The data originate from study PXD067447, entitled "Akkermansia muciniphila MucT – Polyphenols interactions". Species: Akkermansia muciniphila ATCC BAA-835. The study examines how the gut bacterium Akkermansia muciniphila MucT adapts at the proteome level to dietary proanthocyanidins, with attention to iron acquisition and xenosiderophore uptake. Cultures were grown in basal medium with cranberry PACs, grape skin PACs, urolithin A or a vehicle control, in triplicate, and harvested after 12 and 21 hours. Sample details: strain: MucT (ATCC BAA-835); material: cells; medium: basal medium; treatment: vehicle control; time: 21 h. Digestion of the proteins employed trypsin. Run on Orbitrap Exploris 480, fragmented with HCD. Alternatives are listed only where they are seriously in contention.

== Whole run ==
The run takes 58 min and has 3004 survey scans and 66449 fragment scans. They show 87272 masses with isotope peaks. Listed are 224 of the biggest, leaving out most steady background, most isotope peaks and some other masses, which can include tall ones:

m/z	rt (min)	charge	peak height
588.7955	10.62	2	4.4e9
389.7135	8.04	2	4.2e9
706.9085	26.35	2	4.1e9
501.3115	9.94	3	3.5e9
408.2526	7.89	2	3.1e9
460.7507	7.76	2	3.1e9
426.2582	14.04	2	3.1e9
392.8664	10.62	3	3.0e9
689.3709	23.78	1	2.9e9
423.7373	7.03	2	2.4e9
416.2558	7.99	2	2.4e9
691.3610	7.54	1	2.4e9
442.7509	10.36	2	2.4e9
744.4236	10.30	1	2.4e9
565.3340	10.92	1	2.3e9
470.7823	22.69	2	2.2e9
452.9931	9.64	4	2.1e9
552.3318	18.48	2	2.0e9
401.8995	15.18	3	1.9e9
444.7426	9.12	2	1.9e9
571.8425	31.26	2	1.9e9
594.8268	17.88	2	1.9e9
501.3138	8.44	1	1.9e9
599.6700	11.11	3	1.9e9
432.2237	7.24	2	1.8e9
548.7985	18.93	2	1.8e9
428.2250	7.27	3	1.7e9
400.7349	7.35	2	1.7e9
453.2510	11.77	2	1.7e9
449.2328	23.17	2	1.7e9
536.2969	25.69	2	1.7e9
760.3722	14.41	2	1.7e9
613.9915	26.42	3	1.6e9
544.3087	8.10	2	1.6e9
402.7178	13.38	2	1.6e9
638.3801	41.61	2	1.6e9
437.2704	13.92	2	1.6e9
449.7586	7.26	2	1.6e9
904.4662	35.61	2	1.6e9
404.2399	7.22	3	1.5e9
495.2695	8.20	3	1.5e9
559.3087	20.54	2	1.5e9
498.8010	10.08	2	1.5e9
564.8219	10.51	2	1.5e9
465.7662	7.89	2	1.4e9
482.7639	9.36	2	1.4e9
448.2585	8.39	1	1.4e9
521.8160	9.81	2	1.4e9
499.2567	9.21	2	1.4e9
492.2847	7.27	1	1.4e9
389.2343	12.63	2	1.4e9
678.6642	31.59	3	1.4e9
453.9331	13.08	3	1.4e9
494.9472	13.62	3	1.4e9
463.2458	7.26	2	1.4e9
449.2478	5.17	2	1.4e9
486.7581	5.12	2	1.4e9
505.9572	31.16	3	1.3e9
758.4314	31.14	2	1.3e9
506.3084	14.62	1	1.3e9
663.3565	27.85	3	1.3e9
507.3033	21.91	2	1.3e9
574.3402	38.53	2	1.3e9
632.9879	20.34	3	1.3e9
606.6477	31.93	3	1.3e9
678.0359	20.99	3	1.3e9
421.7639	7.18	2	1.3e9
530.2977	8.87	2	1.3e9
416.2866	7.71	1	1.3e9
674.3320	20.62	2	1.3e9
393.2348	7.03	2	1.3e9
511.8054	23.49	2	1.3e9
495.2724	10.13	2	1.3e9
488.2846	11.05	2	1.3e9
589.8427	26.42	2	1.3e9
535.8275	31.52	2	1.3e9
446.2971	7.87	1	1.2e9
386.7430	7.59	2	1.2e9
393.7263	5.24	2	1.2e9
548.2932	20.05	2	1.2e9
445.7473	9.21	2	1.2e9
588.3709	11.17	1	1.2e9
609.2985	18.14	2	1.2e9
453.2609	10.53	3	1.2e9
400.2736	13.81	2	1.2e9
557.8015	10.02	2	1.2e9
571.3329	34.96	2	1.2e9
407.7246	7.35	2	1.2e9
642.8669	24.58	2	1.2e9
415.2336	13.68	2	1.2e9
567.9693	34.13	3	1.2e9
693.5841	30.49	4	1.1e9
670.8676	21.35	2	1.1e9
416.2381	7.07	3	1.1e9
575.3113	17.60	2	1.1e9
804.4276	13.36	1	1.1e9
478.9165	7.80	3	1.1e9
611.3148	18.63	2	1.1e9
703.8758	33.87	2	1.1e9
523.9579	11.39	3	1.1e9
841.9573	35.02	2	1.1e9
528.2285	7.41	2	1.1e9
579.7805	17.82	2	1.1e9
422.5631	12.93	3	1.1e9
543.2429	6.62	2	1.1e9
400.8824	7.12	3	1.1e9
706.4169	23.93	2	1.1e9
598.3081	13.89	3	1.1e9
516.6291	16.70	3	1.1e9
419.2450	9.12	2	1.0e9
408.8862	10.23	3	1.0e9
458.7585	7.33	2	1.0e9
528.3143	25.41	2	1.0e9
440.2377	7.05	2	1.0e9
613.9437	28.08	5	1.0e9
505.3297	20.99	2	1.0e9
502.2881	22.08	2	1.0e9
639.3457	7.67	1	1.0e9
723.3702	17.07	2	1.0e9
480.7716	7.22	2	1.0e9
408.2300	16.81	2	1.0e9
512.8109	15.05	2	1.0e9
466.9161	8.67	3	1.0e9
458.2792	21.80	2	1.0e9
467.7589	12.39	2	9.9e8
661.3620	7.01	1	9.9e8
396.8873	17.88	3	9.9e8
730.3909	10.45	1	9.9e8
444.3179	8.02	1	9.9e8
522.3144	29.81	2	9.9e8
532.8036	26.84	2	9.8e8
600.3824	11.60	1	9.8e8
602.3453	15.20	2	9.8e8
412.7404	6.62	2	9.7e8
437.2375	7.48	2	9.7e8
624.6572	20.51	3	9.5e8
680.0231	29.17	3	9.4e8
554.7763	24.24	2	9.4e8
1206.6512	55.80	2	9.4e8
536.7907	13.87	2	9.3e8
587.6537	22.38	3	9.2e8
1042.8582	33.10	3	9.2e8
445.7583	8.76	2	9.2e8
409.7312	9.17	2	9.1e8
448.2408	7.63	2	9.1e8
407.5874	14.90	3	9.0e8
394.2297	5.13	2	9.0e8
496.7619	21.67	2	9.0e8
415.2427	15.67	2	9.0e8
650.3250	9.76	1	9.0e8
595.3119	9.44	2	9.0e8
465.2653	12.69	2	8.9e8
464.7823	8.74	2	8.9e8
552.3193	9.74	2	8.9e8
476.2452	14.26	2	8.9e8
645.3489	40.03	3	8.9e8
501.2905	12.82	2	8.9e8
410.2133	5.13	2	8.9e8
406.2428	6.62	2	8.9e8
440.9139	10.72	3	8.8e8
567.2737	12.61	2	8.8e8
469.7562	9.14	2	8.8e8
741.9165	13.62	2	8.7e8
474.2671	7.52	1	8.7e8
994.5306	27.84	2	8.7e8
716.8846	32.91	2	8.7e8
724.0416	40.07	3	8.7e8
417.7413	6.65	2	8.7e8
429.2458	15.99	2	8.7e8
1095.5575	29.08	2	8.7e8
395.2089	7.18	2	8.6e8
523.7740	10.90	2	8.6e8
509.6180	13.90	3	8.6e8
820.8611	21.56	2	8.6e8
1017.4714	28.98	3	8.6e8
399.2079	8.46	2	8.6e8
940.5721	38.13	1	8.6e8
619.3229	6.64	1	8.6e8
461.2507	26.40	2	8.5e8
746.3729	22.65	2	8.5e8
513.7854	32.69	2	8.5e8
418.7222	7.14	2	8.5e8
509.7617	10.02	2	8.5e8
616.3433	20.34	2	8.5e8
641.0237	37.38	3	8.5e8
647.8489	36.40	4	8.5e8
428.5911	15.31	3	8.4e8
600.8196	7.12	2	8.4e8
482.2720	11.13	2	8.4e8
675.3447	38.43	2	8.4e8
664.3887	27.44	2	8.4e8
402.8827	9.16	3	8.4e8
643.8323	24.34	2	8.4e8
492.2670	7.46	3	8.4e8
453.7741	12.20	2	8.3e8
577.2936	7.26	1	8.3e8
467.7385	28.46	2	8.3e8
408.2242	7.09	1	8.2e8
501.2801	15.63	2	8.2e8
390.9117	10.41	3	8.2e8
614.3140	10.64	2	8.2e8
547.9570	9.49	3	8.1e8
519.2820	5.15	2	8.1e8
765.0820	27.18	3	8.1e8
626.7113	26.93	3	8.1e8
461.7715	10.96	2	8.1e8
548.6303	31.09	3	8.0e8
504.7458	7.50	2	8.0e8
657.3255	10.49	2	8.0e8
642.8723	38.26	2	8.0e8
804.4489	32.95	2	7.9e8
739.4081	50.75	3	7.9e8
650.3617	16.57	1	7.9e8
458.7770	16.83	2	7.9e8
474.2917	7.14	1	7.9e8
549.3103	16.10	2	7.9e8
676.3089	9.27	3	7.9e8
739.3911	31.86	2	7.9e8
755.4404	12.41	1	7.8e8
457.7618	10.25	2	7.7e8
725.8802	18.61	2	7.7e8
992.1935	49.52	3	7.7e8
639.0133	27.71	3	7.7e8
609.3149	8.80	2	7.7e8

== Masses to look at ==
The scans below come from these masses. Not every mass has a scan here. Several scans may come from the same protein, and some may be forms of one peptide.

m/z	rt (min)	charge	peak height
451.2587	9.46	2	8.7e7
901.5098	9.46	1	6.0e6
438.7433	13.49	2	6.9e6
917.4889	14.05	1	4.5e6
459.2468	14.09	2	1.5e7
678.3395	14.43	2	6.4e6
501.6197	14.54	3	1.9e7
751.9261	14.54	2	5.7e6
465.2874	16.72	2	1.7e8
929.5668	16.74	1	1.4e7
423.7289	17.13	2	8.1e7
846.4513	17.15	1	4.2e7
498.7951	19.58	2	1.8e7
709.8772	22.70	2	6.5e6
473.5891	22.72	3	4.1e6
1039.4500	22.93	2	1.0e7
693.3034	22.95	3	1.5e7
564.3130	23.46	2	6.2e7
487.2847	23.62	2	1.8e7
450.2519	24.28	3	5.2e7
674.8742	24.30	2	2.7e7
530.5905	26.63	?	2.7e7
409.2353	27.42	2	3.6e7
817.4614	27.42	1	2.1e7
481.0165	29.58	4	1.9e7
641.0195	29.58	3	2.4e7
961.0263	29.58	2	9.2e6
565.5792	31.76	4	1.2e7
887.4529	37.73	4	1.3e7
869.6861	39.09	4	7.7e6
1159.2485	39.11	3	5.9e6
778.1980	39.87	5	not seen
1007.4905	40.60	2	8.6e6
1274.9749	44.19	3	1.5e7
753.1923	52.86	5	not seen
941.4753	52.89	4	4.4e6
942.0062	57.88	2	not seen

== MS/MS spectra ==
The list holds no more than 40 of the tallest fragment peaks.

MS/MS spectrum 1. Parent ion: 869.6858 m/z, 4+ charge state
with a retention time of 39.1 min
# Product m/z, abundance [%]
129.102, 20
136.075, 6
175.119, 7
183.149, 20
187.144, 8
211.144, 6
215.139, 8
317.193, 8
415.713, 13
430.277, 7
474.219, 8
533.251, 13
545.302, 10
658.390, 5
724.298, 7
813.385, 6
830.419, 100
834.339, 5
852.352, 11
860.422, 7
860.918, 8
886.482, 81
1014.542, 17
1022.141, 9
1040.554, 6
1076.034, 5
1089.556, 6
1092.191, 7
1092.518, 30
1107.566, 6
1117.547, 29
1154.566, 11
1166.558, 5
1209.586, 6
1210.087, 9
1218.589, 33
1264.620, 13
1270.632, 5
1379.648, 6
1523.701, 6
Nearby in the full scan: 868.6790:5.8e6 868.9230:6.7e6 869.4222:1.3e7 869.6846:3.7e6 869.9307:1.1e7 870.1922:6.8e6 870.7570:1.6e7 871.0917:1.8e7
Identified fragments:
| m/z | ion |
|---|---|
| 175.119 | y1 +R |
| 533.251 | y5 |
| 830.419 | y8 +PSL |
| 415.713 | y8^2 |
| 1040.554 | y10 +PI |
| 1107.566 | b10 |
| 1270.632 | b11 +Y |
| 1154.566 | b21^2 |
| 1218.589 | b22^2 +Q |
| 813.385 | y8-NH3 |
| 1089.556 | b10-H2O |
| 1209.586 | b22-H2O^2 |
| 1210.087 | b22-NH3^2 |
| 136.075 | Imm-Y |
Sequences that fit: {"ETSLSPEHLIYPVFVHEGTGNQPIPSLPGCTR": "low"}

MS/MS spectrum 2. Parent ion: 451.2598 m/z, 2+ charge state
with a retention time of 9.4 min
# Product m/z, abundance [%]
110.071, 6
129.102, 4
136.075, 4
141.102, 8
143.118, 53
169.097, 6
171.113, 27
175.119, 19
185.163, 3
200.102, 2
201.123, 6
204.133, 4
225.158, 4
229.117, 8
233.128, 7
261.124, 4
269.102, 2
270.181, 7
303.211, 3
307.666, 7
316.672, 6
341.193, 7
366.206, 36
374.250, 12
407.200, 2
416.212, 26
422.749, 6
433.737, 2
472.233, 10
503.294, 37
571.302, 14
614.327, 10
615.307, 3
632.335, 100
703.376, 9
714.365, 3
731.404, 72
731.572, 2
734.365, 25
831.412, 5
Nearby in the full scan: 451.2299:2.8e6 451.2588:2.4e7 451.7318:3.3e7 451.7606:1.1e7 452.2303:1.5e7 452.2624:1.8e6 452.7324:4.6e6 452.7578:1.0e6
Identified fragments:
| m/z | ion |
|---|---|
| 175.119 | y1 +R |
| 303.211 | y2 +K |
| 374.250 | y3 +A |
| 503.294 | y4 +E |
| 632.335 | y5 +E |
| 316.672 | y5^2 |
| 731.404 | y6 +V |
| 366.206 | y6^2 |
| 422.749 | y7^2 +L |
| 171.113 | b2 +GL |
| 270.181 | b3 +V |
| 614.327 | y5-H2O |
| 615.307 | y5-NH3 |
| 307.666 | y5-H2O^2 |
| 143.118 | a2 |
| 201.123 | int(VE-CO) |
| 229.117 | int(VE) |
Sequences that fit: {"GLVEEAKR": "very high"}
Likely interfering peptide: APYVMHGK/2 at m/z 451.73, with b2 169.097, y2 204.133, y3 341.193, y4 472.233, y5 571.302, y6 734.365, y7 831.412

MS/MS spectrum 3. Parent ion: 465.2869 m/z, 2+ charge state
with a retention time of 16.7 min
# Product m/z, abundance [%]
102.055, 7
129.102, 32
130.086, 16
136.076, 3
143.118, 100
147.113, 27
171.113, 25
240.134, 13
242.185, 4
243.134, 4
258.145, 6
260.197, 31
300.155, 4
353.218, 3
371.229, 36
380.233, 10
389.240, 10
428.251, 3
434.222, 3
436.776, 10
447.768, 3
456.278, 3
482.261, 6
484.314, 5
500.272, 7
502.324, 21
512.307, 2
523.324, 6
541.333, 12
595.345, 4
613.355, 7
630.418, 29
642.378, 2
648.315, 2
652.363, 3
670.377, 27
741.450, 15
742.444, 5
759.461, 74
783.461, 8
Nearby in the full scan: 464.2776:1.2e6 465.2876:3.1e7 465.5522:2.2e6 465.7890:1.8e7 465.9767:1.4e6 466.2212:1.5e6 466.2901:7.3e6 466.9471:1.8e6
Identified fragments:
| m/z | ion |
|---|---|
| 147.113 | y1 +K |
| 260.197 | y2 +L |
| 389.240 | y3 +E |
| 502.324 | y4 +I |
| 630.418 | y5 +K |
| 759.461 | y6 +E |
| 380.233 | y6^2 |
| 436.776 | y7^2 +I |
| 171.113 | b2 +GI |
| 300.155 | b3 +E |
| 428.251 | b4 +K |
| 541.333 | b5 +I |
| 670.377 | b6 +E |
| 783.461 | b7 +L |
| 129.102 | y1-H2O |
| 130.086 | y1-NH3 |
| 242.185 | y2-H2O |
| 371.229 | y3-H2O |
| 484.314 | y4-H2O |
| 741.450 | y6-H2O |
| 523.324 | b5-H2O |
| 652.363 | b6-H2O |
| 143.118 | a2 |
| 642.378 | a6 |
| 456.278 | precursor-H2O^2 |
| 240.134 | int(EK-H2O) |
| 243.134 | int(IE) |
| 258.145 | int(EK) |
| 500.272 | int(EKIE) |
| 102.055 | Imm-E |
Sequences that fit: {"GIEKIELK": "very high"}

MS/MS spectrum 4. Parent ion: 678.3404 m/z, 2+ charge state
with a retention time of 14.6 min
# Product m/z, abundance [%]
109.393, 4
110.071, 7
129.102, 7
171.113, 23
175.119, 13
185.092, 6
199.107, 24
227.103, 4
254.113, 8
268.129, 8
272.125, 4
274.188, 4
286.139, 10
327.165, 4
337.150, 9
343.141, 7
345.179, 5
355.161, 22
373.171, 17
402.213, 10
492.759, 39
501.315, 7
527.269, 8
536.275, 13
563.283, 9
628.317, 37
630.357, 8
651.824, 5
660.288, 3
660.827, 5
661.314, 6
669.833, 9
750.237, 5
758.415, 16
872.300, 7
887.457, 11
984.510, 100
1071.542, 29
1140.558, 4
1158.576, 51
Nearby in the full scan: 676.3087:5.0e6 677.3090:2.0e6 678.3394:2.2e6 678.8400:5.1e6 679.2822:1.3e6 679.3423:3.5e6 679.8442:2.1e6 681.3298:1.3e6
Identified fragments: none made
Sequences that fit: unidentified

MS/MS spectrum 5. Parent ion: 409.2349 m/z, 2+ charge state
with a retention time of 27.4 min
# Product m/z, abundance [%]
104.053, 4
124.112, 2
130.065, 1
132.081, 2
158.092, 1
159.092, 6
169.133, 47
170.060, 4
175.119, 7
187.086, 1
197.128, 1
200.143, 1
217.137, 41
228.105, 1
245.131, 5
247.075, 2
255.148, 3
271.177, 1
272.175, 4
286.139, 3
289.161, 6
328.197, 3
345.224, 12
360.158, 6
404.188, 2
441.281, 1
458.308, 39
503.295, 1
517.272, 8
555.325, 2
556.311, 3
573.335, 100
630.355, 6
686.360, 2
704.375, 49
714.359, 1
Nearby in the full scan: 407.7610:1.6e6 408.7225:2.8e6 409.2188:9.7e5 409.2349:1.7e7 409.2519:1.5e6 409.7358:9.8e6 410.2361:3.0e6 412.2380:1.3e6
Identified fragments:
| m/z | ion |
|---|---|
| 175.119 | y1 +R |
| 345.224 | y3 +GI |
| 458.308 | y4 +L |
| 573.335 | y5 +D |
| 704.375 | y6 +M |
| 245.131 | b2 +LM |
| 360.158 | b3 +D |
| 158.092 | y1-NH3 |
| 271.177 | y2-NH3 |
| 328.197 | y3-NH3 |
| 441.281 | y4-NH3 |
| 555.325 | y5-H2O |
| 556.311 | y5-NH3 |
| 686.360 | y6-H2O |
| 217.137 | a2 |
| 247.075 | int(MD) |
| 286.139 | int(DLG) |
| 104.053 | Imm-M |
Sequences that fit: {"LMDLGIR": "very high"}

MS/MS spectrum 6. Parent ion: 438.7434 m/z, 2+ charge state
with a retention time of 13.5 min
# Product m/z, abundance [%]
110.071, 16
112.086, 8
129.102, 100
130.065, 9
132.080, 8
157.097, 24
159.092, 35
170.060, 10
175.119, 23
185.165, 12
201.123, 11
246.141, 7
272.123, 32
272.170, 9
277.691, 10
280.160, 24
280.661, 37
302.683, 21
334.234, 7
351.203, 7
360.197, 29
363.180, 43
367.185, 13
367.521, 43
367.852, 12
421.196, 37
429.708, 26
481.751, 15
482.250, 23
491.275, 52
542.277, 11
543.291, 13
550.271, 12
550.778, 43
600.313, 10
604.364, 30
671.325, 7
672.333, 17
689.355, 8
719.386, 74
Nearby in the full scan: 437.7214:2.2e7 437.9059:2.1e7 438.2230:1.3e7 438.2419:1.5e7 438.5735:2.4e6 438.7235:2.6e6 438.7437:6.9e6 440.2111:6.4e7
Identified fragments:
| m/z | ion |
|---|---|
| 175.119 | y1 +R |
| 363.180 | y3 +GM |
| 491.275 | y4 +K |
| 246.141 | y4^2 |
| 604.364 | y5 +L |
| 302.683 | y5^2 |
| 719.386 | y6 +D |
| 360.197 | y6^2 |
| 157.097 | b2 +GV |
| 272.123 | b3 +D |
| 129.102 | a2 |
| 112.086 | Imm-R-NH3 |
Sequences that fit: {"GVDLKGMR as its M+1 isotope": "very high"}

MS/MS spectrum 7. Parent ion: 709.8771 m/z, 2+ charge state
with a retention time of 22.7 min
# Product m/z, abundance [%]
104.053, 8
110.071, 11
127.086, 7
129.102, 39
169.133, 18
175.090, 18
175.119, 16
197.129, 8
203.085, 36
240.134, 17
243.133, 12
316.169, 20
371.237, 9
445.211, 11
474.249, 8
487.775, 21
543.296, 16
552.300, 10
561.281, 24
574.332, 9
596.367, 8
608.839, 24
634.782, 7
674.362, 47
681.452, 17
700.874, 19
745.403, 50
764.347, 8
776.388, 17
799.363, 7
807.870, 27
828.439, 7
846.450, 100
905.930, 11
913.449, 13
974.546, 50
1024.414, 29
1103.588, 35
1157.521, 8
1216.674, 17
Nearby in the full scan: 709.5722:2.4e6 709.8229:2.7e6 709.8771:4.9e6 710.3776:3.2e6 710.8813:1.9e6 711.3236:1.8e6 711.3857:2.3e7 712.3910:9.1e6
Identified fragments:
| m/z | ion |
|---|---|
| 175.119 | y1 +R |
| 371.237 | y3 +PV |
| 474.249 | y4 +C |
| 561.281 | y5 +S |
| 846.450 | y8 +TAL |
| 974.546 | y9 +K |
| 487.775 | y9^2 |
| 1103.588 | y10 +E |
| 552.300 | y10^2 |
| 1216.674 | y11 +L |
| 608.839 | y11^2 |
| 203.085 | b2 +AM |
| 316.169 | b3 +L |
| 445.211 | b4 +E |
| 828.439 | y8-H2O |
| 543.296 | y10-H2O^2 |
| 175.090 | a2 |
| 700.874 | precursor-H2O^2 |
| 169.133 | int(PV-CO) |
| 197.129 | int(PV) |
| 243.133 | int(LE) |
| 104.053 | Imm-M |
Sequences that fit: {"AMLEKTALSCPVR": "very high"}
Likely interfering peptide: MERSGFNSDPVSLEQDEHSDNVSVR/4 at m/z 709.32, with y5 574.332, y7 776.388, y8 913.449, b9 1024.414, y10 1157.521

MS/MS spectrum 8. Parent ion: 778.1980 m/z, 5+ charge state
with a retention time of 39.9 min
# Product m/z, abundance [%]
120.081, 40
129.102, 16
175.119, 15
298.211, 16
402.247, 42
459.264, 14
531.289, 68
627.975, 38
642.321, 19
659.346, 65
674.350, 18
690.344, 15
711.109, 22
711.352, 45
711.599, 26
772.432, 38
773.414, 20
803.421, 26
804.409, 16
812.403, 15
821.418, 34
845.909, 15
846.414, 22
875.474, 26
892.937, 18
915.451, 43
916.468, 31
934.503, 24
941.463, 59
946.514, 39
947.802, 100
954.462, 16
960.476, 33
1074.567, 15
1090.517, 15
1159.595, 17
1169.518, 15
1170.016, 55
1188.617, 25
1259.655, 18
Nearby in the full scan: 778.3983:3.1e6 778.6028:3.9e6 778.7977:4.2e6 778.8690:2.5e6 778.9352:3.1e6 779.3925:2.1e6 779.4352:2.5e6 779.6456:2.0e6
Identified fragments: none made
Sequences that fit: no reliable match

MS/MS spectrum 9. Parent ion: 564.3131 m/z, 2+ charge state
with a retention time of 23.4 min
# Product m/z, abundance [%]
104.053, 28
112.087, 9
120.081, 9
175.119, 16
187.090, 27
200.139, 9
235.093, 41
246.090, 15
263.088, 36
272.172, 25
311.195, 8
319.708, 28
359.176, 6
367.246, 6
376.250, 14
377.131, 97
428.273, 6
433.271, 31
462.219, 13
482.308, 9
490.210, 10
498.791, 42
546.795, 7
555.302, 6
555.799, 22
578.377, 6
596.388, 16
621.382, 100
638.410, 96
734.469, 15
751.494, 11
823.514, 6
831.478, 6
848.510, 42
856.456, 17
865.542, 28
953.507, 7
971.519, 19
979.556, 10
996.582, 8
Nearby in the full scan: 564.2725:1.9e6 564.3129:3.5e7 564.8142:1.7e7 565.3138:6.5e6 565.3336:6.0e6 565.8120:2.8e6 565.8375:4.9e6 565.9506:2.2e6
Identified fragments:
| m/z | ion |
|---|---|
| 175.119 | y1 +R |
| 272.172 | y2 +P |
| 428.273 | y3 +R |
| 638.410 | y5 +PI |
| 319.708 | y5^2 |
| 751.494 | y6 +L |
| 376.250 | y6^2 |
| 865.542 | y7 +N |
| 433.271 | y7^2 |
| 996.582 | y8 +M |
| 498.791 | y8^2 |
| 263.088 | b2 +MM |
| 377.131 | b3 +N |
| 490.210 | b4 +L |
| 856.456 | b7 +PIR |
| 953.507 | b8 +P |
| 621.382 | y5-NH3 |
| 311.195 | y5-NH3^2 |
| 734.469 | y6-NH3 |
| 848.510 | y7-NH3 |
| 979.556 | y8-NH3 |
| 235.093 | a2 |
| 462.219 | a4 |
| 555.302 | precursor-H2O^2 |
| 555.799 | precursor-NH3^2 |
| 246.090 | int(MN) |
| 359.176 | int(MNL) |
| 367.246 | int(PIR) |
| 104.053 | Imm-M |
| 112.087 | Imm-R-NH3 |
Sequences that fit: {"MMNLPIRPR": "very high"}

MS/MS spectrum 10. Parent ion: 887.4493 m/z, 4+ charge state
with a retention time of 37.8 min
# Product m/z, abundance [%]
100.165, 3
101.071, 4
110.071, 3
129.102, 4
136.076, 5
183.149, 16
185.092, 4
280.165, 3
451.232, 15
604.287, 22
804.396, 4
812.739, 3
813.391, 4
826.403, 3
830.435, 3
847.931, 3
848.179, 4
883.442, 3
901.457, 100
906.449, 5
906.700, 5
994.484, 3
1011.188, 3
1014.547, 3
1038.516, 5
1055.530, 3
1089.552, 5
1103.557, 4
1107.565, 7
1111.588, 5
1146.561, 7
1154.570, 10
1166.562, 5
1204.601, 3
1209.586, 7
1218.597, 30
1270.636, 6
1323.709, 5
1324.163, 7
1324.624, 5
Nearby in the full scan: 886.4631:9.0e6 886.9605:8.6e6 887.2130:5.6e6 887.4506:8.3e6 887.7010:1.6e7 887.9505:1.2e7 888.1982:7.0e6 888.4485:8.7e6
Identified fragments:
| m/z | ion |
|---|---|
| 604.287 | y5 |
| 804.396 | y7 +SL |
| 901.457 | y8 +P |
| 451.232 | y8^2 |
| 1014.547 | y9 +I |
| 1111.588 | y10 +P |
| 994.484 | b9 |
| 1107.565 | b10 +I |
| 1270.636 | b11 +Y |
| 1154.570 | b21^2 |
| 1218.597 | b22^2 +Q |
| 812.739 | b22^3 |
| 883.442 | y8-H2O |
| 1089.552 | b10-H2O |
| 847.931 | b15-H2O^2 |
| 1209.586 | b22-H2O^2 |
| 185.092 | int(SP) |
| 101.071 | Imm-Q |
| 110.071 | Imm-H |
| 136.076 | Imm-Y |
Sequences that fit: {"ETSLSPEHLIYPVFVHEGTGNQPIPSLPGC[+71.0371]TR": "very low"}

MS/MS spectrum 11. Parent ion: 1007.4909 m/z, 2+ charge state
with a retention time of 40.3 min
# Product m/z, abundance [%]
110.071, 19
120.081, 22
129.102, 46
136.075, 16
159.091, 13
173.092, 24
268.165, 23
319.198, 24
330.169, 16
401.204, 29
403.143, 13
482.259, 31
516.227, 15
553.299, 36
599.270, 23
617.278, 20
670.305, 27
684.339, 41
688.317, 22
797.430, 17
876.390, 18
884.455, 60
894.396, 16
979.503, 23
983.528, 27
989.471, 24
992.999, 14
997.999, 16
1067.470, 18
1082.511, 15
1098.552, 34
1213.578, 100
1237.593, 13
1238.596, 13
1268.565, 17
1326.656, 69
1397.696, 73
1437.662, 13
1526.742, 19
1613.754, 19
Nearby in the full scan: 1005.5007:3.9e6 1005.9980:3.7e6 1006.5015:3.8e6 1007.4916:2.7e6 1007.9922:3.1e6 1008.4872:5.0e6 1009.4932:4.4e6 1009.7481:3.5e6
Identified fragments:
| m/z | ion |
|---|---|
| 319.198 | y3 +TAK |
| 482.259 | y4 +Y |
| 553.299 | y5 +A |
| 684.339 | y6 +M |
| 797.430 | y7 +I |
| 884.455 | y8 +S |
| 983.528 | y9 +V |
| 1098.552 | y10 +D |
| 1213.578 | y11 +D |
| 1326.656 | y12 +L |
| 1397.696 | y13 +A |
| 1526.742 | y14 +E |
| 173.092 | b2 +AT |
| 401.204 | b4 +LD |
| 617.278 | b6 +SE |
| 688.317 | b7 +A |
| 129.102 | y1-H2O |
| 268.165 | b3-H2O |
| 599.270 | b6-H2O |
| 670.305 | b7-H2O |
| 330.169 | int(TLD) |
| 403.143 | int(DSEA) |
| 136.075 | Imm-Y |
Sequences that fit: {"ATLDSEALDDVSIMAYTAK": "very high"}

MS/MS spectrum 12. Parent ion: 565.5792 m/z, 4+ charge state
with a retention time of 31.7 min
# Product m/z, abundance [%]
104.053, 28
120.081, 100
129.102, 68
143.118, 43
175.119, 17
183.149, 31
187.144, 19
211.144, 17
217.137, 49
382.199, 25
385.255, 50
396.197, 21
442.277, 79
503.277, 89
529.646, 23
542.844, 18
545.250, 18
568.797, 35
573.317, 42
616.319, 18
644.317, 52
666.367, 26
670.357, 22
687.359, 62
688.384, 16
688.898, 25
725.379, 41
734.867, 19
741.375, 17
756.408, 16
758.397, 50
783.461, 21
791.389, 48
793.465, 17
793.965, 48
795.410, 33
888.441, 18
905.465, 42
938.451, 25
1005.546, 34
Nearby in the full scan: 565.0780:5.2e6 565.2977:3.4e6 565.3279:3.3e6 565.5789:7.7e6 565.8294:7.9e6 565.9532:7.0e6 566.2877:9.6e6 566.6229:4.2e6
Identified fragments:
| m/z | ion |
|---|---|
| 175.119 | y1 +R |
| 385.255 | y3 +PL |
| 666.367 | y6 +GSH |
| 795.410 | y7 +E |
| 1005.546 | y9 +PL |
| 503.277 | y9^2 |
| 568.797 | y10^2 +M |
| 783.461 | b7 |
| 143.118 | a2 |
| 104.053 | Imm-M |
Sequences that fit: {"GIEKIELKVIMPLEGSHPLR": "high"}
Likely interfering peptide: GSRPM[+15.9949]VFFANMGPLR/3 at m/z 565.95, with y4 442.277, b5 545.250, y5 573.317, b6 644.317, y6 687.359, y7 758.397, b7 791.389, y8 905.465, b8 938.451

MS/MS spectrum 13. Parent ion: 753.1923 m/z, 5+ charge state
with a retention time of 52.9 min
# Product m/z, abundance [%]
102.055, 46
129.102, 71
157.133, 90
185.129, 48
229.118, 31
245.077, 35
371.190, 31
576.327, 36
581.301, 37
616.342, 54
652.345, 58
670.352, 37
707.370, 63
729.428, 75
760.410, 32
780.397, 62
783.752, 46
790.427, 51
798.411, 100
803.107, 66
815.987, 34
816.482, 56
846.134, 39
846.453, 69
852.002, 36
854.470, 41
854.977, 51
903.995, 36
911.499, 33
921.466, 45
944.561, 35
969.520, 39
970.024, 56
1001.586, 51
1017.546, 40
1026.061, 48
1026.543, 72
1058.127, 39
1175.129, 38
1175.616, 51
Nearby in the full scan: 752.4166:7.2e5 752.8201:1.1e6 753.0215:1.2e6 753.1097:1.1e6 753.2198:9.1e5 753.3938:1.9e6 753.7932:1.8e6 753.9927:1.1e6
Identified fragments:
| m/z | ion |
|---|---|
| 576.327 | y5 |
| 707.370 | y6 +M |
| 921.466 | y8 +DV |
| 790.427 | y14^2 |
| 854.470 | y15^2 +K |
| 903.995 | y16^2 +V |
| 969.520 | y17^2 +M |
| 1026.061 | y18^2 +L |
| 760.410 | y20^3 +DI |
| 1175.616 | y21^2 +A |
| 803.107 | y22^3 +G |
| 670.352 | b6 |
| 798.411 | b7 +Q |
| 911.499 | b8 +L |
| 129.102 | y1-H2O |
| 1017.546 | y18-NH3^2 |
| 581.301 | b5-H2O |
| 652.345 | b6-H2O |
| 780.397 | b7-H2O |
| 102.055 | a1 |
| 157.133 | int(AL-CO) |
| 185.129 | int(AL) |
| 229.118 | int(LD) |
| 245.077 | int(DE) |
| 854.977 | y15^2 M+1 |
| 970.024 | y17^2 M+1 |
Sequences that fit: {"EALREAQLDEAEGADILMVKPATLYLDVMAAMRK": "high"}

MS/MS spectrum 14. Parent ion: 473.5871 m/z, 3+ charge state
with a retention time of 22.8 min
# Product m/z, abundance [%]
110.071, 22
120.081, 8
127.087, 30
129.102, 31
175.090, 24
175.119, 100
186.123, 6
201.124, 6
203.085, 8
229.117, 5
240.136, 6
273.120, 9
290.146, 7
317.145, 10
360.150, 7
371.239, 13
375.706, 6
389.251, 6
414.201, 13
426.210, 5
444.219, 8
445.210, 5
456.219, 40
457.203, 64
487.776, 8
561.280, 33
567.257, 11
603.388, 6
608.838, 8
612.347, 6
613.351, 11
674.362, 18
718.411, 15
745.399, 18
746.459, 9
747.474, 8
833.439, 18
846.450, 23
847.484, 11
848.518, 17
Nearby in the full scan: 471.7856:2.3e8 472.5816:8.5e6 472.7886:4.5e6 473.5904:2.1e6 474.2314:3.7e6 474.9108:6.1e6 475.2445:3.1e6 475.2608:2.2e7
Same neutral mass as scan 7, in a different charge state and at about the same time. Shared peaks include scan 7's b2, b4, y1, y3, y5, y8, y9^2 and y11^2.
Identified fragments:
| m/z | ion |
|---|---|
| 175.119 | y1 +R |
| 371.239 | y3 +PV |
| 186.123 | y3^2 |
| 561.280 | y5 +SC |
| 846.450 | y8 +TAL |
| 487.776 | y9^2 +K |
| 608.838 | y11^2 +LE |
| 203.085 | b2 +AM |
| 445.210 | b4 +LE |
| 229.117 | y4-NH3^2 |
| 175.090 | a2 |
| 201.124 | int(LS) |
Sequences that fit: {"AMLEKTALSCPVR": "very high"}

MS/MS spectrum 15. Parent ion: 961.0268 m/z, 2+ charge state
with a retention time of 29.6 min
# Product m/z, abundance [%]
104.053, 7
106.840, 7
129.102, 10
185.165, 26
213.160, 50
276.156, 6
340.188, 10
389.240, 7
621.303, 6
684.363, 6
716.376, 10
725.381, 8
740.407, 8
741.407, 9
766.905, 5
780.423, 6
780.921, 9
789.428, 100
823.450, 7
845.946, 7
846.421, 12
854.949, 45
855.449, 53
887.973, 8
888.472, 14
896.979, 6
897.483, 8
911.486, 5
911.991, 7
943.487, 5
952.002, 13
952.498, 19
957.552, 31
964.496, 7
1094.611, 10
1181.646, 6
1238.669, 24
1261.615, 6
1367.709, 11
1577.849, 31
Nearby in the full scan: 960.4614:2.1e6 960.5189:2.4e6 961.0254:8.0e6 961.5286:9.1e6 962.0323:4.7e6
Identified fragments:
| m/z | ion |
|---|---|
| 276.156 | y2 +EK |
| 389.240 | y3 +L |
| 957.552 | y8 |
| 1094.611 | y9 +H |
| 1181.646 | y10 +S |
| 1238.669 | y11 +G |
| 1367.709 | y12 +E |
| 684.363 | y12^2 |
| 1577.849 | y14 +PL |
| 789.428 | y14^2 |
| 854.949 | y15^2 +M |
| 911.486 | y16^2 +I |
| 213.160 | b2 +VI |
| 740.407 | b7 |
| 964.496 | b9 +SH |
| 766.905 | b14^2 |
| 823.450 | b15^2 +L |
| 887.973 | b16^2 +E |
| 129.102 | y1-H2O |
| 780.423 | y14-H2O^2 |
| 780.921 | y14-NH3^2 |
| 845.946 | y15-H2O^2 |
| 185.165 | a2 |
| 340.188 | int(PLE) |
| 621.303 | int(PLEGSH) |
| 104.053 | Imm-M |
| 855.449 | y15^2 M+1 |
| 888.472 | b16^2 M+1 |
| 911.991 | y16^2 M+1 |
Sequences that fit: {"VIMPLEGSHPLRAMLEK": "very high"}

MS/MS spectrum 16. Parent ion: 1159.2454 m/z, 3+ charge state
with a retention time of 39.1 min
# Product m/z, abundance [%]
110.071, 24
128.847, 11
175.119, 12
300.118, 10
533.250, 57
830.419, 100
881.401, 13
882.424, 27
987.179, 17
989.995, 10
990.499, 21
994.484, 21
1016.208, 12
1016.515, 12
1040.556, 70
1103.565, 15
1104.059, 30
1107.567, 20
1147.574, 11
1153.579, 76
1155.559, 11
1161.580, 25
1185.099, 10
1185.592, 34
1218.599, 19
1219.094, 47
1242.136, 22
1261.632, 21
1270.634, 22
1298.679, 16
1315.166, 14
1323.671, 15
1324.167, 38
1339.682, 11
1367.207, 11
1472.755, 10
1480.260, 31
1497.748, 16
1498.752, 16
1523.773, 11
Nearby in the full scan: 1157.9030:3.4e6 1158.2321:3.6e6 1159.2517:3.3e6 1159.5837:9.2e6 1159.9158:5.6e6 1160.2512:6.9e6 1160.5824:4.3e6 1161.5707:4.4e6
Identified fragments:
| m/z | ion |
|---|---|
| 175.119 | y1 +R |
| 533.250 | y5 |
| 830.419 | y8 +PSL |
| 1040.556 | y10 +PI |
| 1339.682 | y13 +GNQ |
| 1497.748 | y15 +GT |
| 882.424 | y17^2 +HE |
| 1103.565 | y21^2 |
| 1185.099 | y22^2 +Y |
| 881.401 | b8 |
| 994.484 | b9 +L |
| 1107.567 | b10 +I |
| 1270.634 | b11 +Y |
| 989.995 | b17^2 |
| 1218.599 | b22^2 |
| 1323.671 | b24^2 +PI |
| 300.118 | b3-H2O |
| 1153.579 | precursor-NH3^3 |
| 110.071 | Imm-H |
| 990.499 | b17^2 M+1 |
| 1104.059 | y21^2 M+1 |
| 1219.094 | b22^2 M+1 |
| 1324.167 | b24^2 M+1 |
| 1498.752 | y15 M+1 |
Sequences that fit: {"ETSLSPEHLIYPVFVHEGTGNQPIPSLPGCTR": "high"}

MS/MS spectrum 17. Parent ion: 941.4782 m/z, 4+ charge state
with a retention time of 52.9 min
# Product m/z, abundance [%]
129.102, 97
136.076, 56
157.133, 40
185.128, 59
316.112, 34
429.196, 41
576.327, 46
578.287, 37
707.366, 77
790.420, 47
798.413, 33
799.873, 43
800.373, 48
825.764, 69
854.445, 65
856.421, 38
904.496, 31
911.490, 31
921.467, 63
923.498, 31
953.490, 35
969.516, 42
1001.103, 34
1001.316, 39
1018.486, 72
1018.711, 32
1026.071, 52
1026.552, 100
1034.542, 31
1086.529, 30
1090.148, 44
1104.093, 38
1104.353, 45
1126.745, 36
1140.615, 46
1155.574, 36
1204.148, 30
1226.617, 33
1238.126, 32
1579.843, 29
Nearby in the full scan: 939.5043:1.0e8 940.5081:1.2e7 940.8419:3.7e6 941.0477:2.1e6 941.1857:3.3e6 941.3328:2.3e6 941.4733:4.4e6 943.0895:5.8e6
Identified fragments:
| m/z | ion |
|---|---|
| 576.327 | y5 |
| 707.366 | y6 +M |
| 921.467 | y8 +DV |
| 1034.542 | y9 +L |
| 1579.843 | y14 |
| 790.420 | y14^2 |
| 969.516 | y17^2 +MVK |
| 1026.071 | y18^2 +L |
| 1204.148 | y22^2 |
| 798.413 | b7 |
| 911.490 | b8 +L |
| 1155.574 | b10 +DE |
| 578.287 | b10^2 |
| 1226.617 | b11 +A |
| 799.873 | b15^2 |
| 856.421 | b16^2 +I |
| 129.102 | y1-H2O |
| 316.112 | int(DEA) |
| 429.196 | int(LDEA) |
| 136.076 | Imm-Y |
| 800.373 | b15^2 M+1 |
Sequences that fit: {"EALREAQLDEAEGADILMVKPATLYLDVMAAMRK as its M+1 isotope": "low"}

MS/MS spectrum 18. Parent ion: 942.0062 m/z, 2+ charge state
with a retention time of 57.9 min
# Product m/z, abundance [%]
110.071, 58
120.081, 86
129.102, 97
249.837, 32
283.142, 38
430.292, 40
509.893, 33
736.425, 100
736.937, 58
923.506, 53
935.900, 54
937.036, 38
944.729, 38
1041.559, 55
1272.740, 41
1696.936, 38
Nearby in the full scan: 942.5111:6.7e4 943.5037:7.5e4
Identified fragments: none made
Sequences that fit: no peptide assigned

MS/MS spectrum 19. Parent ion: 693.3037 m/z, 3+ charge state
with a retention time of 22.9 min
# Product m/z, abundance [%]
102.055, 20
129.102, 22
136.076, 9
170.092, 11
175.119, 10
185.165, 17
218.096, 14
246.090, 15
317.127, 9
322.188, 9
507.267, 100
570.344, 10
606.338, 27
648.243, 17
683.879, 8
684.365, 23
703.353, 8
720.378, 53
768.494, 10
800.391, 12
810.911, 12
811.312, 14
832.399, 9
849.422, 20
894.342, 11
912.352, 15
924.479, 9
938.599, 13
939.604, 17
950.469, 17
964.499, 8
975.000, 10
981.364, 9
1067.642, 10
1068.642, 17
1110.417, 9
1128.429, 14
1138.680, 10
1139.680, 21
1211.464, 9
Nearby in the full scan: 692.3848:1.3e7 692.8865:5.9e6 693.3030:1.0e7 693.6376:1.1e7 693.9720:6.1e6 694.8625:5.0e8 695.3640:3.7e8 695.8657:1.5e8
Identified fragments:
| m/z | ion |
|---|---|
| 175.119 | y1 +R |
| 322.188 | y2 +F |
| 507.267 | y4 +GQ |
| 606.338 | y5 +V |
| 720.378 | y6 +N |
| 849.422 | y7 +E |
| 950.469 | y8 +T |
| 648.243 | b5 |
| 811.312 | b6 +Y |
| 912.352 | b7 +T |
| 1128.429 | b9 +SE |
| 703.353 | y6-NH3 |
| 832.399 | y7-NH3 |
| 894.342 | b7-H2O |
| 1110.417 | b9-H2O |
| 1211.464 | b10-H2O |
| 102.055 | Imm-E |
| 136.076 | Imm-Y |
Sequences that fit: {"MTDHYYTSETENVGQFR": "very high"}

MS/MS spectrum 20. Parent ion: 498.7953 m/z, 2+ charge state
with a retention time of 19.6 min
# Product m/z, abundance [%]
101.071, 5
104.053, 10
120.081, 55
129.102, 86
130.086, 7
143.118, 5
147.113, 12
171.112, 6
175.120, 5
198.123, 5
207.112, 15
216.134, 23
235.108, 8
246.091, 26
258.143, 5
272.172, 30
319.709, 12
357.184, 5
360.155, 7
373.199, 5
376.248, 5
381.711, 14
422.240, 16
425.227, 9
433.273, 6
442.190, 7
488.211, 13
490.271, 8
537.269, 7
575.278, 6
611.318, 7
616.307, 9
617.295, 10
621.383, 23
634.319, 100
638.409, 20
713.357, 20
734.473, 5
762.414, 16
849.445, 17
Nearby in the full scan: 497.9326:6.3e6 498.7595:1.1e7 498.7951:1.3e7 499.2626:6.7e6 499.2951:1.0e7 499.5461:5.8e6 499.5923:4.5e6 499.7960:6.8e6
Compared with scan 9, the neutral mass is about 131.04 Da lighter. Shared peaks include that scan's y1, y2, y5, y5^2, y6^2 and y7^2. Shifted by that mass: that scan's b3 to 246.091 (b2 here).
Identified fragments:
| m/z | ion |
|---|---|
| 175.120 | y1 +R |
| 272.172 | y2 +P |
| 638.409 | y5 +PIR |
| 319.709 | y5^2 |
| 376.248 | y6^2 +L |
| 433.273 | y7^2 +N |
| 246.091 | b2 +MN |
| 621.383 | y5-NH3 |
| 734.473 | y6-NH3 |
| 104.053 | Imm-M |
Sequences that fit: {"MNLPIRPR": "very high"}

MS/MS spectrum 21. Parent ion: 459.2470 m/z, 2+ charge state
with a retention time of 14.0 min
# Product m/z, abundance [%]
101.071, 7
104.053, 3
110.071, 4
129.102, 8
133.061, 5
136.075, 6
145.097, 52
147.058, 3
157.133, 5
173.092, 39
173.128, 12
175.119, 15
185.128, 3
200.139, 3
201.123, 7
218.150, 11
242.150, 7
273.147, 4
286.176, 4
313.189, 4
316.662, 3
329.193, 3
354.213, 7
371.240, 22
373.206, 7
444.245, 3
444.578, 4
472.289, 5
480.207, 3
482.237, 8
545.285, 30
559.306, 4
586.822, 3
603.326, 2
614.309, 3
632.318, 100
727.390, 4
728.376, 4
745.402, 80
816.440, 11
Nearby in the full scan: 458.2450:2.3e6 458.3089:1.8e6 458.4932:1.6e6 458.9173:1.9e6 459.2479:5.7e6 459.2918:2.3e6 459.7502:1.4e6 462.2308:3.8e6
Identified fragments:
| m/z | ion |
|---|---|
| 175.119 | y1 +R |
| 371.240 | y3 +PV |
| 545.285 | y4 +C[+71.0371] |
| 273.147 | y4^2 |
| 632.318 | y5 +S |
| 316.662 | y5^2 |
| 745.402 | y6 +L |
| 816.440 | y7 +A |
| 173.092 | b2 +TA |
| 286.176 | b3 +L |
| 373.206 | b4 +S |
| 354.213 | y3-NH3 |
| 614.309 | y5-H2O |
| 727.390 | y6-H2O |
| 728.376 | y6-NH3 |
| 145.097 | a2 |
| 157.133 | int(AL-CO) |
| 173.128 | int(LS-CO) |
| 185.128 | int(AL) |
| 201.123 | int(LS) |
Sequences that fit: {"TALSC[+71.0371]PVR": "high"}

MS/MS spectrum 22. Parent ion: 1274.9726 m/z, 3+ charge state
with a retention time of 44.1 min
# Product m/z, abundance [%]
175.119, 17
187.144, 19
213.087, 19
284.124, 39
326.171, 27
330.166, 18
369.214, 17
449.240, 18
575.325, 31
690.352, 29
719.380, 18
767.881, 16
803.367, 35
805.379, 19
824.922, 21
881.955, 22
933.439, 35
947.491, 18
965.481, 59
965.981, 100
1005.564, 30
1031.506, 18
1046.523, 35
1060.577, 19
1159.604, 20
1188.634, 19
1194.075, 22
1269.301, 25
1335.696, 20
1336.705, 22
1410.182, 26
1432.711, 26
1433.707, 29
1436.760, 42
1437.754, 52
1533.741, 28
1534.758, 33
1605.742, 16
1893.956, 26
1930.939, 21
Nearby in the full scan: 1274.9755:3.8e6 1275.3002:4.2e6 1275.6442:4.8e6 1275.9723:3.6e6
Identified fragments:
| m/z | ion |
|---|---|
| 175.119 | y1 +R |
| 575.325 | y6 |
| 690.352 | y7 +D |
| 805.379 | y8 +D |
| 933.439 | y9 +Q |
| 1046.523 | y10 +I |
| 1159.604 | y11 +I |
| 1432.711 | y14 +GTD |
| 1533.741 | y15 +T |
| 965.481 | y19^2 |
| 330.166 | b3 +TLD |
| 947.491 | b8 |
| 1060.577 | b9 +I |
| 1188.634 | b10 +Q |
| 1335.696 | b11 +F |
| 1436.760 | b12 +T |
| 824.922 | b14^2 +PD |
| 187.144 | a2 |
| 213.087 | int(PD) |
| 284.124 | int(PAD) |
| 326.171 | int(PDL) |
| 965.981 | y19^2 M+1 |
| 1336.705 | b11 M+1 |
| 1433.707 | y14 M+1 |
| 1437.754 | b12 M+1 |
Sequences that fit: {"TLDLSFNRIQFTPDLMPADITGTDIIQDDSAGGKR as its M+1 isotope": "high"}

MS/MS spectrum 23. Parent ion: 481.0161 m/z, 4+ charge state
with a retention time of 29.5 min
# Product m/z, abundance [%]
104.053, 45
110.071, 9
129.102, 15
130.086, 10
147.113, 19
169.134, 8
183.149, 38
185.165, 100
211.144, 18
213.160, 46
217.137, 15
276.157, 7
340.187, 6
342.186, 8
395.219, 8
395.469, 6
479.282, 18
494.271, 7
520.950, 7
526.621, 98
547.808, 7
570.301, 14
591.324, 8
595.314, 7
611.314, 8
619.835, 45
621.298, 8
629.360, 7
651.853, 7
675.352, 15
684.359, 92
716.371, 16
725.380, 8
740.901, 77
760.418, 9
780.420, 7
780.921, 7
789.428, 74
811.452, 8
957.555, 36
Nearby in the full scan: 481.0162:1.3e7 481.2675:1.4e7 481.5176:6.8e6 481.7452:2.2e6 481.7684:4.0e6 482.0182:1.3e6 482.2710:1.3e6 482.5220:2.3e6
Same neutral mass as scan 15, at another charge and at about the same time. Shared peaks include that scan's b2, y2, y8, y12^2 and y14^2.
Identified fragments:
| m/z | ion |
|---|---|
| 147.113 | y1 +K |
| 276.157 | y2 +E |
| 957.555 | y8 |
| 479.282 | y8^2 |
| 547.808 | y9^2 +H |
| 619.835 | y11^2 +GS |
| 684.359 | y12^2 +E |
| 740.901 | y13^2 +L |
| 494.271 | y13^3 |
| 789.428 | y14^2 +P |
| 526.621 | y14^3 |
| 395.219 | y14^4 |
| 570.301 | y15^3 +M |
| 213.160 | b2 +VI |
| 129.102 | y1-H2O |
| 130.086 | y1-NH3 |
| 675.352 | y12-H2O^2 |
| 780.420 | y14-H2O^2 |
| 780.921 | y14-NH3^2 |
| 185.165 | a2 |
| 183.149 | int(PL-CO) |
| 211.144 | int(PL) |
| 340.187 | int(PLE) |
| 342.186 | int(IMP) |
| 621.298 | int(PLEGSH) |
| 104.053 | Imm-M |
| 110.071 | Imm-H |
| 395.469 | y14^4 M+1 |
Sequences that fit: {"VIMPLEGSHPLRAMLEK": "very high"}

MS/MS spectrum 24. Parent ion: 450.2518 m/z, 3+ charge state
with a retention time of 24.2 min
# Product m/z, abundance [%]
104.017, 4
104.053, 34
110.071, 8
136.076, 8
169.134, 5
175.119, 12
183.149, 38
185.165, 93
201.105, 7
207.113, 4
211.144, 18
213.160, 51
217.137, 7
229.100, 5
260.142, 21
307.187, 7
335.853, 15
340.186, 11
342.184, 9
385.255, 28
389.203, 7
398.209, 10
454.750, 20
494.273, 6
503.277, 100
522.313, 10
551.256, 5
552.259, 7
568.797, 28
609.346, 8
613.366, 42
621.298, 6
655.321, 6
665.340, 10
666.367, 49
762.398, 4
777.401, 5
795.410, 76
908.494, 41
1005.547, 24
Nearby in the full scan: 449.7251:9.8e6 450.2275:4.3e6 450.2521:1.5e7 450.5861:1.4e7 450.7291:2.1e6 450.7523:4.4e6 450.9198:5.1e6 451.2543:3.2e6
Against scan 23, this peptide measures about 572.30 Da lighter. The peaks in common include that scan's b2. Shifted by that mass, divided by the ion's charge: scan 23's y8 to 385.255 (y3 here), y12^2 to 398.209 (y7^2 here), y13^2 to 454.750 (y8^2 here), y14^2 to 503.277 (y9^2 here), y14^3 to 335.853 (y9^3 here).
Identified fragments:
| m/z | ion |
|---|---|
| 175.119 | y1 +R |
| 385.255 | y3 +PL |
| 522.313 | y4 +H |
| 609.346 | y5 +S |
| 666.367 | y6 +G |
| 795.410 | y7 +E |
| 398.209 | y7^2 |
| 908.494 | y8 +L |
| 454.750 | y8^2 |
| 1005.547 | y9 +P |
| 503.277 | y9^2 |
| 335.853 | y9^3 |
| 568.797 | y10^2 +M |
| 213.160 | b2 +VI |
| 777.401 | y7-H2O |
| 389.203 | y7-H2O^2 |
| 494.273 | y9-H2O^2 |
| 185.165 | a2 |
| 183.149 | int(PL-CO) |
| 201.105 | int(MP-CO) |
| 211.144 | int(PL) |
| 229.100 | int(MP) |
| 340.186 | int(PLE) |
| 342.184 | int(IMP) |
| 621.298 | int(PLEGSH) |
| 104.053 | Imm-M |
| 110.071 | Imm-H |
Sequences that fit: {"VIMPLEGSHPLR": "very high"}

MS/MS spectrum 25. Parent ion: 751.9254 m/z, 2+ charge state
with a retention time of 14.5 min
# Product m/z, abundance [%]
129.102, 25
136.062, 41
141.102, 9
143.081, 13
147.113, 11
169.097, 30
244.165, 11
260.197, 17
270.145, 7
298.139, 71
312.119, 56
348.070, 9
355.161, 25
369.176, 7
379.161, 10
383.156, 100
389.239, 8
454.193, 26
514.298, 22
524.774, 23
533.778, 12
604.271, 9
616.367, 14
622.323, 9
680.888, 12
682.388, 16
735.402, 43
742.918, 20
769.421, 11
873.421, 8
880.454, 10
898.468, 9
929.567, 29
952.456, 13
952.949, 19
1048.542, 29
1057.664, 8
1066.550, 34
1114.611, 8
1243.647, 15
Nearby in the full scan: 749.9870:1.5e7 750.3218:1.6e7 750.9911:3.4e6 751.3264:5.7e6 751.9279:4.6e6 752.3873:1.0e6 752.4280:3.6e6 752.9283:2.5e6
Relative to scan 3, this peptide measures about 573.28 Da heavier. Recurring here: that scan's y1, y2 and y3. Moved by the same mass: that scan's b3 to 873.421 (b9 here), b5 to 1114.611 (b11 here), b6 to 1243.647 (b12 here).
Identified fragments:
| m/z | ion |
|---|---|
| 147.113 | y1 +K |
| 260.197 | y2 +L |
| 389.239 | y3 +E |
| 929.567 | y8 |
| 1057.664 | y9 +K |
| 616.367 | y11^2 +SS |
| 680.888 | y12^2 +E |
| 143.081 | b2 +AA |
| 873.421 | b9 |
| 1114.611 | b11 +KI |
| 1243.647 | b12 +E |
| 622.323 | b12^2 |
| 129.102 | y1-H2O |
| 742.918 | precursor-H2O^2 |
Sequences that fit: {"AAESSKGIEKIELK": "very high"}

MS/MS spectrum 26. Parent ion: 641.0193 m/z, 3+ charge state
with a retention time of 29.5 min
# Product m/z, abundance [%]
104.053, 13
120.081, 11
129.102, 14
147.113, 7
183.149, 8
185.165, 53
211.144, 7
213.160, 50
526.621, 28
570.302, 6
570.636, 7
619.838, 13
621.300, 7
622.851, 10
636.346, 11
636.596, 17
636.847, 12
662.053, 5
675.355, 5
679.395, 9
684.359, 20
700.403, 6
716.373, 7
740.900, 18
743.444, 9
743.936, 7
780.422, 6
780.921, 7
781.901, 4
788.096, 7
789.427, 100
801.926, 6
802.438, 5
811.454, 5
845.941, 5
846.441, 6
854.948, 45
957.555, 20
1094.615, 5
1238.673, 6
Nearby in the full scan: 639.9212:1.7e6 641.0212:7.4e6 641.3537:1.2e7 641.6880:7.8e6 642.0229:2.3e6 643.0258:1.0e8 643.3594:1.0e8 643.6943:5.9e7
Same neutral mass as scan 23, in a different charge state and at about the same time. Shared peaks include that scan's y1, y8, y11^2, y12^2, y13^2, y14^2, y14^3 and y15^3.
Identified fragments:
| m/z | ion |
|---|---|
| 147.113 | y1 +K |
| 957.555 | y8 |
| 1094.615 | y9 +H |
| 1238.673 | y11 +GS |
| 619.838 | y11^2 |
| 684.359 | y12^2 +E |
| 740.900 | y13^2 +L |
| 789.427 | y14^2 +P |
| 526.621 | y14^3 |
| 854.948 | y15^2 +M |
| 570.302 | y15^3 |
| 213.160 | b2 +VI |
| 129.102 | y1-H2O |
| 675.355 | y12-H2O^2 |
| 780.422 | y14-H2O^2 |
| 780.921 | y14-NH3^2 |
| 845.941 | y15-H2O^2 |
| 846.441 | y15-NH3^2 |
| 185.165 | a2 |
| 183.149 | int(PL-CO) |
| 211.144 | int(PL) |
| 621.300 | int(PLEGSH) |
| 104.053 | Imm-M |
| 570.636 | y15^3 M+1 |
Sequences that fit: {"VIMPLEGSHPLRAMLEK": "very high"}

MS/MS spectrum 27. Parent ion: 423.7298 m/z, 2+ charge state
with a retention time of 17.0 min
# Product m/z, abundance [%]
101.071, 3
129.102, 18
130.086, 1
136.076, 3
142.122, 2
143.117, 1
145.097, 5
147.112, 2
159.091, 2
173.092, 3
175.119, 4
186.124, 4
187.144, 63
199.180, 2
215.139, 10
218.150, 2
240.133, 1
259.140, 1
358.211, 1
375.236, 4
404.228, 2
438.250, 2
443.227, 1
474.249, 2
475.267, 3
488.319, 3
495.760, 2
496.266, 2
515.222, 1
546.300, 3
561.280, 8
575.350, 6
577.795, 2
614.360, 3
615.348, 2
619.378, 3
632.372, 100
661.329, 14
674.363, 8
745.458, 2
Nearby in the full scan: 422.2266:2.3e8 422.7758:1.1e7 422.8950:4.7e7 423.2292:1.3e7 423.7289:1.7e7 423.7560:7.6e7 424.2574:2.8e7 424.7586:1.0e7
Against scan 21, the neutral mass is about 71.03 Da lighter. The peaks in common include that scan's b2 and y1. Shifted by that mass: scan 21's y4 to 474.249, y5 to 561.280, y6 to 674.363.
Identified fragments:
| m/z | ion |
|---|---|
| 175.119 | y1 +R |
| 474.249 | y4 +CPV |
| 561.280 | y5 +S |
| 674.363 | y6 +L |
| 173.092 | b2 +TA |
| 145.097 | a2 |
Sequences that fit: {"TALSCPVR": "high"}
Likely interfering peptide: TIGSIVTR/2 at m/z 423.76, with b2 215.139, y3 375.236, y4 488.319, y5 575.350, y6 632.372, y7 745.458

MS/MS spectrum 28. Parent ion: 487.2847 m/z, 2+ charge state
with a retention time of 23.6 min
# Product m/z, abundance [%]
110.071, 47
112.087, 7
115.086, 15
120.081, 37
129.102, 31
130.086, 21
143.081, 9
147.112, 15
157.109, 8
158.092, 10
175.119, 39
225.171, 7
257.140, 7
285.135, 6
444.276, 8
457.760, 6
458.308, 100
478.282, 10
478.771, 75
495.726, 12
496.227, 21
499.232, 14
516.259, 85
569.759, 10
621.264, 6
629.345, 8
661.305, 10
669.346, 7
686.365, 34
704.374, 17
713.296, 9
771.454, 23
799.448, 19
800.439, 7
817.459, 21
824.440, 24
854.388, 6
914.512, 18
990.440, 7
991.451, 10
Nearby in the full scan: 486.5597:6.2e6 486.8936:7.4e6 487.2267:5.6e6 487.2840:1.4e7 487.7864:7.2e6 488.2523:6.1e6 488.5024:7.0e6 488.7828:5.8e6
Against scan 5, the neutral mass is about 156.10 Da heavier. Shared peaks include scan 5's y1, y4 and y6. Shifted by that mass: that scan's b3 to 516.259 (b4 here).
Identified fragments:
| m/z | ion |
|---|---|
| 175.119 | y1 +R |
| 458.308 | y4 +LGI |
| 704.374 | y6 +MD |
| 817.459 | y7 +L |
| 516.259 | b4 |
| 629.345 | b5 +L |
| 686.365 | b6 +G |
| 799.448 | b7 +I |
| 157.109 | y1-H2O |
| 158.092 | y1-NH3 |
| 800.439 | y7-NH3 |
| 499.232 | b4-NH3 |
| 771.454 | a7 |
| 478.282 | precursor-H2O^2 |
| 478.771 | precursor-NH3^2 |
| 112.087 | Imm-R-NH3 |
Sequences that fit: {"RLMDLGIR": "very high"}

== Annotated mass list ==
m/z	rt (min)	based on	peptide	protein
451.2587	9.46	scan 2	GLVEEAKR	Delta-aminolevulinic acid dehydratase (B2UMJ2)
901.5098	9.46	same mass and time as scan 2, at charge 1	GLVEEAKR	Delta-aminolevulinic acid dehydratase (B2UMJ2)
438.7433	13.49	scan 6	GVDLKGMR as its M+1 isotope	OsmC family protein (B2ULH2)
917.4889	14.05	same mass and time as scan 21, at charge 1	TALSC[+71.0371]PVR	OsmC family protein (B2ULH2)
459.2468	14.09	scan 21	TALSC[+71.0371]PVR	OsmC family protein (B2ULH2)
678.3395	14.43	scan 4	unlabelled	-
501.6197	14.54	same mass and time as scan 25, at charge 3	AAESSKGIEKIELK	OsmC family protein (B2ULH2)
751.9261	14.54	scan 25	AAESSKGIEKIELK	OsmC family protein (B2ULH2)
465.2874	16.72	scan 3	GIEKIELK	OsmC family protein (B2ULH2)
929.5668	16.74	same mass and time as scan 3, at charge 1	GIEKIELK	OsmC family protein (B2ULH2)
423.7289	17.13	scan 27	TALSCPVR	OsmC family protein (B2ULH2)
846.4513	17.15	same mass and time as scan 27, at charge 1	TALSCPVR	OsmC family protein (B2ULH2)
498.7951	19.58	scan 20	MNLPIRPR	Delta-aminolevulinic acid dehydratase (B2UMJ2)
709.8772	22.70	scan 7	AMLEKTALSCPVR	OsmC family protein (B2ULH2)
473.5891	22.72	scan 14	AMLEKTALSCPVR	OsmC family protein (B2ULH2)
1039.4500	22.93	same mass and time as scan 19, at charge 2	MTDHYYTSETENVGQFR	OsmC family protein (B2ULH2)
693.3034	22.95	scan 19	MTDHYYTSETENVGQFR	OsmC family protein (B2ULH2)
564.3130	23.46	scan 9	MMNLPIRPR	Delta-aminolevulinic acid dehydratase (B2UMJ2)
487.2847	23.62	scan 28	RLMDLGIR	Delta-aminolevulinic acid dehydratase (B2UMJ2)
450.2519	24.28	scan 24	VIMPLEGSHPLR	OsmC family protein (B2ULH2)
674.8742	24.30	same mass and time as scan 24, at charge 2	VIMPLEGSHPLR	OsmC family protein (B2ULH2)
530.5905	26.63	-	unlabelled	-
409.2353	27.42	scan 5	LMDLGIR	Delta-aminolevulinic acid dehydratase (B2UMJ2)
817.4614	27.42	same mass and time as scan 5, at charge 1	LMDLGIR	Delta-aminolevulinic acid dehydratase (B2UMJ2)
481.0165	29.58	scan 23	VIMPLEGSHPLRAMLEK	OsmC family protein (B2ULH2)
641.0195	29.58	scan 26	VIMPLEGSHPLRAMLEK	OsmC family protein (B2ULH2)
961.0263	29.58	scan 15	VIMPLEGSHPLRAMLEK	OsmC family protein (B2ULH2)
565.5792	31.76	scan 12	GIEKIELKVIMPLEGSHPLR	OsmC family protein (B2ULH2)
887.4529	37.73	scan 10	ETSLSPEHLIYPVFVHEGTGNQPIPSLPGC[+71.0371]TR (only a guess)	Delta-aminolevulinic acid dehydratase (B2UMJ2), if the peptide is right
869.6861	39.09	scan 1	ETSLSPEHLIYPVFVHEGTGNQPIPSLPGCTR (uncertain)	Delta-aminolevulinic acid dehydratase (B2UMJ2), if the peptide is right
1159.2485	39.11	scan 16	ETSLSPEHLIYPVFVHEGTGNQPIPSLPGCTR	Delta-aminolevulinic acid dehydratase (B2UMJ2)
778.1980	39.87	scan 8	unlabelled	-
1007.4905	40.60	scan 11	ATLDSEALDDVSIMAYTAK	Delta-aminolevulinic acid dehydratase (B2UMJ2)
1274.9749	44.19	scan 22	TLDLSFNRIQFTPDLMPADITGTDIIQDDSAGGKR as its M+1 isotope	ATPase associated with various cellular activities AAA_3 (B2UPQ0)
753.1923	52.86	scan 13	EALREAQLDEAEGADILMVKPATLYLDVMAAMRK	Delta-aminolevulinic acid dehydratase (B2UMJ2)
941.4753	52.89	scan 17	EALREAQLDEAEGADILMVKPATLYLDVMAAMRK as its M+1 isotope (only a guess)	Delta-aminolevulinic acid dehydratase (B2UMJ2), if the peptide is right
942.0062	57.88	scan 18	unlabelled	-

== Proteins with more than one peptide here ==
- Scans 2, 5, 9, 11, 13, 16, 20 and 28: 8 peptides of Delta-aminolevulinic acid dehydratase (Amuc_1730, B2UMJ2). These scans cover residues 1-9, 23-54, 59-73, 183-201 and 235-268 of its 331 residues. Scans 1, 10 and 17 may belong here too.
- Scans 3, 6, 7, 12, 14, 15, 19, 21, 23, 24, 25, 26 and 27: 9 peptides of OsmC family protein (Amuc_1538, B2ULH2). These scans cover residues 1-17, 70-77 and 82-120 of its 136 residues.